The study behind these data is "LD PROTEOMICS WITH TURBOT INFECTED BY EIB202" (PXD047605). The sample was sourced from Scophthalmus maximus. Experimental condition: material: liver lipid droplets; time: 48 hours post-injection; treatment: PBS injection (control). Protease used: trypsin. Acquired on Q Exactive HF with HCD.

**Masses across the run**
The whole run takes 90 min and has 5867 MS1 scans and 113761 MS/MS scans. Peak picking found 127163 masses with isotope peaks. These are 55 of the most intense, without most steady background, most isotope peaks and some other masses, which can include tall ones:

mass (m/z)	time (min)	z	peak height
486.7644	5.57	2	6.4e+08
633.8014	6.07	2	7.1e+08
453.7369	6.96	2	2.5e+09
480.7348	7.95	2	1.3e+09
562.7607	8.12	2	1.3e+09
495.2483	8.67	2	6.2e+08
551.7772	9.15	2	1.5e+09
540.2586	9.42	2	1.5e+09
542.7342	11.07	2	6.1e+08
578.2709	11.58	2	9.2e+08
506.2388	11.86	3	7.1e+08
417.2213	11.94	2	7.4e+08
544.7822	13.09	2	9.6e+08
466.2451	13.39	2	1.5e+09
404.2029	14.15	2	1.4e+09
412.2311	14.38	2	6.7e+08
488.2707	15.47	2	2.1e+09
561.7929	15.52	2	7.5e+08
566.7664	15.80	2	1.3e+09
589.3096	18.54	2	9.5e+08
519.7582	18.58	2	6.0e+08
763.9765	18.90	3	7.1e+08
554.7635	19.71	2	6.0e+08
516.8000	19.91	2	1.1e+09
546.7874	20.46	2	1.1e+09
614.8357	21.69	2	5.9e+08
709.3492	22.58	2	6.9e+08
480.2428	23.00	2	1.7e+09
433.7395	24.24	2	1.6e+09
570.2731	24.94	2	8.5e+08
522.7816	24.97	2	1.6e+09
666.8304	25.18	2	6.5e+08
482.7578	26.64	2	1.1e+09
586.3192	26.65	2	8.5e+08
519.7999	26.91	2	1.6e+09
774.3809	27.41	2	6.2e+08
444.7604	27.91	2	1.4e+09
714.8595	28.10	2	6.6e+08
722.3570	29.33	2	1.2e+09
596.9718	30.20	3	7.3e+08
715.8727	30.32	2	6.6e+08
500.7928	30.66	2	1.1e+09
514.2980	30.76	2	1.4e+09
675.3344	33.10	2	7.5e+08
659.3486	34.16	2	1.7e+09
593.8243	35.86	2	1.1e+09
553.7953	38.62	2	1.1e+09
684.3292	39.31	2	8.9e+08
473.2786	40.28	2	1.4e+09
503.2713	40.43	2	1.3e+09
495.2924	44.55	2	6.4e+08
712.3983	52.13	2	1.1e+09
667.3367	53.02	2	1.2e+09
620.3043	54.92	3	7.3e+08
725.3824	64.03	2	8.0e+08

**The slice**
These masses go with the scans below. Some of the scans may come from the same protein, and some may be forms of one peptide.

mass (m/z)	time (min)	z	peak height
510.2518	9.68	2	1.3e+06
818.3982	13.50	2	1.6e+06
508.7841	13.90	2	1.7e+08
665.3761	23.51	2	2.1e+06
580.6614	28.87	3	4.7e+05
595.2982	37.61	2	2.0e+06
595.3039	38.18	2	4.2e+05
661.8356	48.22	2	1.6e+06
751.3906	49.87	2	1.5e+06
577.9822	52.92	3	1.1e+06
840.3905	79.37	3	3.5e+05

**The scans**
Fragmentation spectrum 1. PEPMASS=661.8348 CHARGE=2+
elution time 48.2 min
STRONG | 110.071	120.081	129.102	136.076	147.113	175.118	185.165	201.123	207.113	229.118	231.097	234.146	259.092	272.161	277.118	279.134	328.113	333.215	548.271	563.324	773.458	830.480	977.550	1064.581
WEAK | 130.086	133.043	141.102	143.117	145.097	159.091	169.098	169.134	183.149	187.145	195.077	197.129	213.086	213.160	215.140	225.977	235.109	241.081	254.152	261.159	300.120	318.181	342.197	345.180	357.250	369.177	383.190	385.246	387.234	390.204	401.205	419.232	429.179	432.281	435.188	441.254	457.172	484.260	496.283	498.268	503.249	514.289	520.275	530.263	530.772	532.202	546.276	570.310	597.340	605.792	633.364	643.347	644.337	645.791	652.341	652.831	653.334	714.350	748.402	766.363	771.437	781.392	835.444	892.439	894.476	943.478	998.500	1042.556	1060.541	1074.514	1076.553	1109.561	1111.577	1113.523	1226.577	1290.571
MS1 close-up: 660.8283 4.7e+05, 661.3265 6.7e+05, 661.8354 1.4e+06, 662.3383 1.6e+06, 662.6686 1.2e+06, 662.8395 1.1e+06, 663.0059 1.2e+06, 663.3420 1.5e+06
Fragment matches: 147.113 (y1 +K); 234.146 (y2 +S); 333.215 (y3 +V); 432.281 (y4 +V); 563.324 (y5 +M); 773.458 (y7 +PI); 387.234 (y7++); 830.480 (y8 +G); 977.550 (y9 +F); 1064.581 (y10 +S); 259.092 (b2 +EE); 129.102 (y1-H2O); 130.086 (y1-NH3); 241.081 (b2-H2O); 328.113 (b3-H2O); 532.202 (b5-H2O); 231.097 (a2); 652.831 (precursor-H2O++); 207.113 (int(SF-CO)); 235.109 (int(SF)); 441.254 (int(PIMV)); 120.081 (immonium F)
Suggested sequence: EESFGPIMVVSK
ID confidence: very high
From: 10-formyltetrahydrofolate dehydrogenase (ALDH1L2, A0A8D3E7Q4)

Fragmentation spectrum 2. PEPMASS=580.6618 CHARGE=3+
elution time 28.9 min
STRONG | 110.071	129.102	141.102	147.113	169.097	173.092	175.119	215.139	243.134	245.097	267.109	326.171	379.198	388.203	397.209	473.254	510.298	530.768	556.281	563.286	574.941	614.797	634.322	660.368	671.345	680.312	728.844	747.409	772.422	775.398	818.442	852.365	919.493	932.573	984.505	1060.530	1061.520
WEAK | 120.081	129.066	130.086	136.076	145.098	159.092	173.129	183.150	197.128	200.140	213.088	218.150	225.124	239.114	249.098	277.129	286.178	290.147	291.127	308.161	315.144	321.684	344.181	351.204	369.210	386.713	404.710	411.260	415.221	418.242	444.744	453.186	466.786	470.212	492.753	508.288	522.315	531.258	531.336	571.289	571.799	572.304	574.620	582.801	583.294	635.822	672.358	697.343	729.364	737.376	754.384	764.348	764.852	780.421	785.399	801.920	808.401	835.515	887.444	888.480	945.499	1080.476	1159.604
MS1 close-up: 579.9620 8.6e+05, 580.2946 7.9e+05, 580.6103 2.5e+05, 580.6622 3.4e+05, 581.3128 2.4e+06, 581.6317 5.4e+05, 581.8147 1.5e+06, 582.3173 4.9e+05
Fragment matches: 175.119 (y1 +R); 522.315 (y4 +PLH); 835.515 (y7 +SIL); 932.573 (y8 +P); 466.786 (y8++); 508.288 (b5); 671.345 (b6 +Y); 808.401 (b7 +H); 404.710 (b7++); 887.444 (b8-H2O); 780.421 (a7); 110.071 (immonium H); 136.076 (immonium Y)
Suggested sequence: HGSIIYHPSILPLHR
ID confidence: high
From: 10-formyltetrahydrofolate dehydrogenase (ALDH1L2, A0A8D3E7Q4)
Looks chimeric with: EITALAPSTMK/2 at m/z 581.31, with 147.113 (y1); 243.134 (b2); 344.181 (b3); 379.198 (y3); 415.221 (b4); 563.286 (y5); 634.322 (y6); 747.409 (y7); 818.442 (y8); 919.493 (y9)

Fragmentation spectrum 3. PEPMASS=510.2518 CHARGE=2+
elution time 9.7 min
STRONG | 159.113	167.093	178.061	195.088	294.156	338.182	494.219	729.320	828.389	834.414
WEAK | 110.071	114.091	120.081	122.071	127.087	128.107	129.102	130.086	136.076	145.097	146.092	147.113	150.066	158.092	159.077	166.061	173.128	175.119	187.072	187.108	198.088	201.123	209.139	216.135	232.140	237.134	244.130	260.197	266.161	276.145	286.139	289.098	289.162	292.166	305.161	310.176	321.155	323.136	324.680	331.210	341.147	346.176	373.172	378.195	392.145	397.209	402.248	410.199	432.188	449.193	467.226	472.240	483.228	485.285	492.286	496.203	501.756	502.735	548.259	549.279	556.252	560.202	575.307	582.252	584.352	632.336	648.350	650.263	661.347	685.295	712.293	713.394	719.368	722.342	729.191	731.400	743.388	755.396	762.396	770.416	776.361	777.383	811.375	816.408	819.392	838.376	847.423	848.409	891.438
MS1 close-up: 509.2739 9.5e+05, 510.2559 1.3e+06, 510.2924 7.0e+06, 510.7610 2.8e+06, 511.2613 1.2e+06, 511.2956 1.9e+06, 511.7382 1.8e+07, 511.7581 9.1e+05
Fragment matches: 175.119 (y1 +R); 232.140 (y2 +G); 289.162 (y3 +G); 449.193 (y4 +C(cam)); 548.259 (y5 +V); 661.347 (y6 +L); 762.396 (y7 +T); 187.072 (b2 +EG); 472.240 (b5 +ATL); 158.092 (y1-NH3); 816.408 (y8-NH3); 341.147 (b4-H2O); 159.077 (a2)
Suggested sequence: EGATLVC(cam)GGR
ID confidence: high
From: 10-formyltetrahydrofolate dehydrogenase (ALDH1L2, A0A8D3E7Q4)

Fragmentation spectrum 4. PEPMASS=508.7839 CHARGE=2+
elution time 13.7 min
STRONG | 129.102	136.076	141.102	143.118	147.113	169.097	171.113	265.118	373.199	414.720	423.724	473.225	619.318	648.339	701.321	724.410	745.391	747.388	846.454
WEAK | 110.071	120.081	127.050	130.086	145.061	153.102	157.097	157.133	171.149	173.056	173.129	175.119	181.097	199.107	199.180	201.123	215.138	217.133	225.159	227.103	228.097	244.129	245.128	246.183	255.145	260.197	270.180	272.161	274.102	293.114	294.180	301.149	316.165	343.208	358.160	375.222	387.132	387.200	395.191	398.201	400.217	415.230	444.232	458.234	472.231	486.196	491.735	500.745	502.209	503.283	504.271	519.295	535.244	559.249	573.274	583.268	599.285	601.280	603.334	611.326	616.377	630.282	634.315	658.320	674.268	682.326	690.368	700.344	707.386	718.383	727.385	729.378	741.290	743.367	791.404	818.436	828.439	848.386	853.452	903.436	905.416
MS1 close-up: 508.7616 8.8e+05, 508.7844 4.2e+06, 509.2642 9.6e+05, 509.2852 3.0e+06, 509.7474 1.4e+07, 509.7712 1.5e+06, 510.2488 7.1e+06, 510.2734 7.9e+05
Fragment matches: no ion series assigned
Suggested sequence: not identified

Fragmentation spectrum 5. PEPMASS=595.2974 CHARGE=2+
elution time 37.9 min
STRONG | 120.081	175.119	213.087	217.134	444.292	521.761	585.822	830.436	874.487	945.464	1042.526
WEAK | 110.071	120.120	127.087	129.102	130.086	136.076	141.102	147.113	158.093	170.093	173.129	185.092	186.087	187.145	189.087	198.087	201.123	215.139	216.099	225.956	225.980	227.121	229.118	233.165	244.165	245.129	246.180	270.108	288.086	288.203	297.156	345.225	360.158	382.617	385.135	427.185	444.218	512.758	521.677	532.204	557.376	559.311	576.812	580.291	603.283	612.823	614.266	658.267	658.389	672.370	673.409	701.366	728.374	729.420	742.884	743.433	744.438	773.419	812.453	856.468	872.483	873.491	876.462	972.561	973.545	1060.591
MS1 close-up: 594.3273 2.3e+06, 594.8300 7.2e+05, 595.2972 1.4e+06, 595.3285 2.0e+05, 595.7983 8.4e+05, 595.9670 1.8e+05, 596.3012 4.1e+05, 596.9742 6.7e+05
Fragment matches: 175.119 (y1 +R); 288.203 (y2 +L); 444.292 (y4 +GV); 658.389 (y6 +VD); 773.419 (y7 +D); 830.436 (y8 +G); 945.464 (y9 +D); 521.761 (y10++ +P); 245.129 (b2 +FP); 360.158 (b3 +D); 532.204 (b5 +GD); 158.093 (y1-NH3); 512.758 (y10-H2O++); 227.121 (b2-H2O); 217.134 (a2); 185.092 (int(PD-CO)); 213.087 (int(PD)); 270.108 (int(PDG)); 385.135 (int(PDGD)); 120.081 (immonium F)
Suggested sequence: FPDGDVDGVLR
ID confidence: very high
From: 10-formyltetrahydrofolate dehydrogenase (ALDH1L2, A0A8D3E7Q4)

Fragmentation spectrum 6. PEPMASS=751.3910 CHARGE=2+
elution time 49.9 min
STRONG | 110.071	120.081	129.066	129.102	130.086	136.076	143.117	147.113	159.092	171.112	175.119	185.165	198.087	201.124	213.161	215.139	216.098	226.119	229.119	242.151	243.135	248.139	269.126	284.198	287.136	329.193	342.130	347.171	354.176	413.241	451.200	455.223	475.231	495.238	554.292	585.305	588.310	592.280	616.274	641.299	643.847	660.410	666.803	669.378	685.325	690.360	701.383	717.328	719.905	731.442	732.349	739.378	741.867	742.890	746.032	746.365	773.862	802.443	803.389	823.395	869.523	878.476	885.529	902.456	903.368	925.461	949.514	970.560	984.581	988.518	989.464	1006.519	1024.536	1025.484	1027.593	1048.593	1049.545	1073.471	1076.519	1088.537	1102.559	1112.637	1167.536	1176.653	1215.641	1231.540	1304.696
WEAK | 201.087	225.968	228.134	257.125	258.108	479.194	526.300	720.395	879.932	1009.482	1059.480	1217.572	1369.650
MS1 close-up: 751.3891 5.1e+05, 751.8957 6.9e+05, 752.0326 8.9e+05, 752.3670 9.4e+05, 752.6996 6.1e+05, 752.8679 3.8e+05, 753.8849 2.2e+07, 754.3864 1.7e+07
Fragment matches: 175.119 (y1 +R); 347.171 (y3 +GD); 475.231 (y4 +Q); 588.310 (y5 +I); 802.443 (y7 +TL); 988.518 (y8 +W); 1102.559 (y9 +N); 1215.641 (y10 +I); 643.847 (y11++ +A); 129.066 (b2 +GA); 216.098 (b3 +S); 287.136 (b4 +A); 198.087 (b3-H2O); 269.126 (b4-H2O); 159.092 (immonium W)
Suggested sequence: GASAINWTLIQGDR
ID confidence: very high
From: 10-formyltetrahydrofolate dehydrogenase (ALDH1L2, A0A8D3E7Q4)
Looks chimeric with: QFGYIVLTTSAGIM(ox)DHEEAR/3 at m/z 752.03, with 641.299 (y5); 903.368 (y7); 1073.471 (y9); 1231.540 (y11)

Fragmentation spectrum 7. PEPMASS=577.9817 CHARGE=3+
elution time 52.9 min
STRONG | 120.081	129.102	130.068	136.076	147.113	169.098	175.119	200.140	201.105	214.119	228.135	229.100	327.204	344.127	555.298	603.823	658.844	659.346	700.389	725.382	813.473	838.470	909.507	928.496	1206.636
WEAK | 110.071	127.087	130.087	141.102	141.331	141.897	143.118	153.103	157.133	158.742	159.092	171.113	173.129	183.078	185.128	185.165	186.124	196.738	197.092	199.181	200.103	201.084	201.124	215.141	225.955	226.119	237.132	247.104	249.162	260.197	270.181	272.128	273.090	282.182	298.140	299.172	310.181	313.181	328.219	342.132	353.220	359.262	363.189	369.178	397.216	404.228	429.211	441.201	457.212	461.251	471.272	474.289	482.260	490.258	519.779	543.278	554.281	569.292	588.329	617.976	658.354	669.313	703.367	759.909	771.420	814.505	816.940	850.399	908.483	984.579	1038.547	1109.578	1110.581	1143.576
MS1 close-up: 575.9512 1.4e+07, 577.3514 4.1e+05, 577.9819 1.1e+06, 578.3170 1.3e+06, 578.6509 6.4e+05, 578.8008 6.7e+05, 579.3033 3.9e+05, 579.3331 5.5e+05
Fragment matches: 175.119 (y1 +R); 474.289 (y3 +WI); 588.329 (y4 +N); 725.382 (y5 +H); 838.470 (y6 +I); 909.507 (y7 +A); 1038.547 (y8 +E); 519.779 (y8++); 1109.578 (y9 +A); 555.298 (y9++); 1206.636 (y10 +P); 603.823 (y10++); 703.367 (y12++ +AQ); 759.909 (y13++ +L); 816.940 (y14++ +N); 214.119 (b2 +VN); 327.204 (b3 +L); 658.844 (y11-H2O++); 659.346 (y11-NH3++); 197.092 (b2-NH3); 310.181 (b3-NH3); 186.124 (a2); 298.140 (int(PAE)); 299.172 (int(NLA)); 369.178 (int(PAEA)); 482.260 (int(PAEAI)); 110.071 (immonium H); 159.092 (immonium W); 1110.581 (y9 isotope)
Suggested sequence: VNLAQPAEAIHNWIR
ID confidence: very high
From: 10-formyltetrahydrofolate dehydrogenase (ALDH1L2, A0A8D3E7Q4)

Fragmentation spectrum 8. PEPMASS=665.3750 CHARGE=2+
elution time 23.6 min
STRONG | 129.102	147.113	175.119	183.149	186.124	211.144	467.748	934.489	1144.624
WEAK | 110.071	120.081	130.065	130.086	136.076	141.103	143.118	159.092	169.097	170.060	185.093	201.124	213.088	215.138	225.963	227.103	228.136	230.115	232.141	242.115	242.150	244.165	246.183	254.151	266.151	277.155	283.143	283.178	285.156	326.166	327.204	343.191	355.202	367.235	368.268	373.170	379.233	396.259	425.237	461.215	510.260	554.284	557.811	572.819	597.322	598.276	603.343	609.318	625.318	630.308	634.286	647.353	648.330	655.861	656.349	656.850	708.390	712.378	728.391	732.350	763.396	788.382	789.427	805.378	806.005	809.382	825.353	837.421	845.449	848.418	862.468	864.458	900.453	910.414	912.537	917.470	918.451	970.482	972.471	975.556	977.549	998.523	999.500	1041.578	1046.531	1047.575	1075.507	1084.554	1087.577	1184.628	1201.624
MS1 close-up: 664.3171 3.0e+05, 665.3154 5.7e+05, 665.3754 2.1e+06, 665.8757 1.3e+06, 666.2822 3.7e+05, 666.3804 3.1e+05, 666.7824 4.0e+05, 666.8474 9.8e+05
Fragment matches: 147.113 (y1 +K); 510.260 (y4 +EAY); 609.318 (y5 +V); 708.390 (y6 +V); 837.421 (y7 +E); 934.489 (y8 +P); 467.748 (y8++); 1047.575 (y9 +I); 1144.624 (y10 +P); 572.819 (y10++); 186.124 (b2 +GK); 283.178 (b3 +P); 396.259 (b4 +I); 129.102 (y1-H2O); 130.086 (y1-NH3); 917.470 (y8-NH3); 169.097 (b2-NH3); 266.151 (b3-NH3); 379.233 (b4-NH3); 368.268 (a4); 656.850 (precursor-NH3++); 183.149 (int(PI-CO)); 211.144 (int(PI)); 227.103 (int(PE)); 425.237 (int(PEVV)); 554.284 (int(PEVVE)); 625.318 (int(PEVVEA)); 136.076 (immonium Y)
Suggested sequence: GKPIPEVVEAYK
ID confidence: very high
From: 10-formyltetrahydrofolate dehydrogenase (ALDH1L2, A0A8D3E7Q4)

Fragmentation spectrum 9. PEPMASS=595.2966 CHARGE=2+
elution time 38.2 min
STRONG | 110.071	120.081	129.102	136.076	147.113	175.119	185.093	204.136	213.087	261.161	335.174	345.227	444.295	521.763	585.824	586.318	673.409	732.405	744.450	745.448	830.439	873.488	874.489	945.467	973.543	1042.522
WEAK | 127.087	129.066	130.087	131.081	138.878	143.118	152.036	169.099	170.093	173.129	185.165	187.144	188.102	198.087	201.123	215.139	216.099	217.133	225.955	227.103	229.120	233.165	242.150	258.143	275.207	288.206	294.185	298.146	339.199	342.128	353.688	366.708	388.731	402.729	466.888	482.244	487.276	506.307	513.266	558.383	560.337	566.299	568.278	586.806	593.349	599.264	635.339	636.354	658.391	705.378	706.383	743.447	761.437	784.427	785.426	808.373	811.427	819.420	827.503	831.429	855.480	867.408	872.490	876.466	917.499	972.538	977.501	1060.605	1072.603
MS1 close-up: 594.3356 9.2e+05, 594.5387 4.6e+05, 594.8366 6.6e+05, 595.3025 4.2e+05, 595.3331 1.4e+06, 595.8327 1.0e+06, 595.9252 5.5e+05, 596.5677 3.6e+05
The same precursor as scan 5 and at about the same time. Recurring here: scan 5's y1, y2, y4, y6, y8, y9 and y10++.
Fragment matches: 175.119 (y1 +R); 288.206 (y2 +L); 444.295 (y4 +GV); 658.391 (y6 +VD); 830.439 (y8 +GD); 945.467 (y9 +D); 1042.522 (y10 +P); 521.763 (y10++); 217.133 (a2); 120.081 (immonium F)
Suggested sequence: FPDGDVDGVLR
ID confidence: very high
From: 10-formyltetrahydrofolate dehydrogenase (ALDH1L2, A0A8D3E7Q4)

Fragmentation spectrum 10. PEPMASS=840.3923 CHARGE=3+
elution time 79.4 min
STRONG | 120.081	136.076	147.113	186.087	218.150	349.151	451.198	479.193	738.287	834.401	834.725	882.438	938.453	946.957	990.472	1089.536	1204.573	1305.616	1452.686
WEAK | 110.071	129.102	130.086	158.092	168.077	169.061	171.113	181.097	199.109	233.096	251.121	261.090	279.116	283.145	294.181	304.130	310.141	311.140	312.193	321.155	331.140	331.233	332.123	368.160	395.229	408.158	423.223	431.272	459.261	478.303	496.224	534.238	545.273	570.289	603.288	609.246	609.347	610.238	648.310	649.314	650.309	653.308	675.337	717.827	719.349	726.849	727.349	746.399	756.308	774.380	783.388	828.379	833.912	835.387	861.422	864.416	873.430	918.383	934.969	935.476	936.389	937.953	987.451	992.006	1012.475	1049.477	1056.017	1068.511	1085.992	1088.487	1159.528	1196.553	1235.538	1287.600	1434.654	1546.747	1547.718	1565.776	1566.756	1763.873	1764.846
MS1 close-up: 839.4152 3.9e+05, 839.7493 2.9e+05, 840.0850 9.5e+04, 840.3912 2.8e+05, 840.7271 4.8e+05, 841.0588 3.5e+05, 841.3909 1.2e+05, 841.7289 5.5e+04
Fragment matches: 147.113 (y1 +K); 218.150 (y2 +A); 331.233 (y3 +L); 478.303 (y4 +F); 609.347 (y5 +M); 746.399 (y6 +H); 861.422 (y7 +D); 990.472 (y8 +E); 1089.536 (y9 +V); 545.273 (y9++); 1204.573 (y10 +D); 1305.616 (y11 +T); 653.308 (y11++); 1452.686 (y12 +F); 726.849 (y12++); 1565.776 (y13 +L); 783.388 (y13++); 833.912 (y14++ +T); 1763.873 (y15 +P); 882.438 (y15++); 946.957 (y16++ +E); 1012.475 (y17++ +M); 186.087 (b2 +QG); 349.151 (b3 +Y); 496.224 (b4 +F); 756.308 (b6 +ME); 129.102 (y1-H2O); 130.086 (y1-NH3); 1287.600 (y11-H2O); 1434.654 (y12-H2O); 774.380 (y13-H2O++); 873.430 (y15-H2O++); 937.953 (y16-H2O++); 938.453 (y16-NH3++); 168.077 (b2-H2O); 169.061 (b2-NH3); 331.140 (b3-H2O); 332.123 (b3-NH3); 479.193 (b4-NH3); 609.246 (b5-H2O); 610.238 (b5-NH3); 738.287 (b6-H2O); 936.389 (b8-H2O); 1049.477 (b9-H2O); 1196.553 (b10-H2O); 158.092 (a2); 321.155 (a3); 834.401 (precursor-H2O+++); 834.725 (precursor-NH3+++); 171.113 (int(PT-CO)); 181.097 (int(PT-H2O)); 199.109 (int(PT)); 233.096 (int(ME-CO)); 251.121 (int(FM-CO)); 261.090 (int(ME)); 279.116 (int(FM)); 283.145 (int(YF-CO)); 294.181 (int(PTL-H2O)); 311.140 (int(YF)); 312.193 (int(PTL)); 368.160 (int(GYF)); 408.158 (int(FME)); 459.261 (int(PTLF)); 675.337 (int(PTLFTD)); 110.071 (immonium H); 120.081 (immonium F); 136.076 (immonium Y); 727.349 (y12++ isotope)
Suggested sequence: QGYFMEPTLFTDVEDHMFLAK
ID confidence: very high
From: 10-formyltetrahydrofolate dehydrogenase (ALDH1L2, A0A8D3E7Q4)

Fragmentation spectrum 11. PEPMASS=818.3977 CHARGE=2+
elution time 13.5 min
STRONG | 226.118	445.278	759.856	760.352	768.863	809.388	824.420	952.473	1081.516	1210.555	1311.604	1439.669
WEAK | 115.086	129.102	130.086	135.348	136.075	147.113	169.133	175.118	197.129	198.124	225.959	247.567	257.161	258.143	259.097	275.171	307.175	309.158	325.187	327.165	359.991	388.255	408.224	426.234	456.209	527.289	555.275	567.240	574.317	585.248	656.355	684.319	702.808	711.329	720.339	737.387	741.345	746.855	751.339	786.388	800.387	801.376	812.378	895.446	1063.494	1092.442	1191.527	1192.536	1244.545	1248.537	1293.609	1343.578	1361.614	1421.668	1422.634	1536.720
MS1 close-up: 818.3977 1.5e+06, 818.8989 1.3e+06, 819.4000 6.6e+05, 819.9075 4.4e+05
Fragment matches: 147.113 (y1 +K); 275.171 (y2 +Q); 388.255 (y3 +I); 445.278 (y4 +G); 574.317 (y5 +E); 737.387 (y6 +Y); 824.420 (y7 +S); 895.446 (y8 +A); 952.473 (y9 +G); 1081.516 (y10 +E); 1210.555 (y11 +E); 1311.604 (y12 +T); 1439.669 (y13 +Q); 720.339 (y13++); 1536.720 (y14 +P); 768.863 (y14++); 197.129 (b2 +VP); 325.187 (b3 +Q); 426.234 (b4 +T); 555.275 (b5 +E); 684.319 (b6 +E); 741.345 (b7 +G); 812.378 (b8 +A); 1191.527 (b11 +SYE); 1248.537 (b12 +G); 1361.614 (b13 +I); 129.102 (y1-H2O); 130.086 (y1-NH3); 257.161 (y2-H2O); 258.143 (y2-NH3); 1063.494 (y10-H2O); 1192.536 (y11-H2O); 1293.609 (y12-H2O); 1421.668 (y13-H2O); 1422.634 (y13-NH3); 711.329 (y13-H2O++); 759.856 (y14-H2O++); 760.352 (y14-NH3++); 307.175 (b3-H2O); 408.224 (b4-H2O); 169.133 (a2); 809.388 (precursor-H2O++); 198.124 (int(PQ-CO)); 226.118 (int(PQ)); 309.158 (int(PQT-H2O)); 327.165 (int(PQT)); 456.209 (int(PQTE)); 585.248 (int(PQTEE)); 136.075 (immonium Y)
Suggested sequence: VPQTEEGASYEGIQK
ID confidence: very high
From: 10-formyltetrahydrofolate dehydrogenase (ALDH1L2, A0A8D3E7Q4)

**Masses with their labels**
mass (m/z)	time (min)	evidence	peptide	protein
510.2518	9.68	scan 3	EGATLVC(cam)GGR	ALDH1L2
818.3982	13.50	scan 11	VPQTEEGASYEGIQK	ALDH1L2
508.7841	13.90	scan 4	no label	-
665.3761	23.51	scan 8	GKPIPEVVEAYK	ALDH1L2
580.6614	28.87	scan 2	HGSIIYHPSILPLHR	ALDH1L2
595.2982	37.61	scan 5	FPDGDVDGVLR	ALDH1L2
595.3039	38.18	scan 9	FPDGDVDGVLR	ALDH1L2
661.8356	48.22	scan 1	EESFGPIMVVSK	ALDH1L2
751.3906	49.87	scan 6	GASAINWTLIQGDR	ALDH1L2
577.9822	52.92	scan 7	VNLAQPAEAIHNWIR	ALDH1L2
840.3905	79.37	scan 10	QGYFMEPTLFTDVEDHMFLAK	ALDH1L2

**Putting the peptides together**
- Scans 1, 2, 3, 5, 6, 7, 8, 9, 10 and 11: 9 peptides of 10-formyltetrahydrofolate dehydrogenase (ALDH1L2, A0A8D3E7Q4). These scans cover residues 77-88, 114-142, 205-219, 225-239, 790-799 and 804-847 of its 924 residues.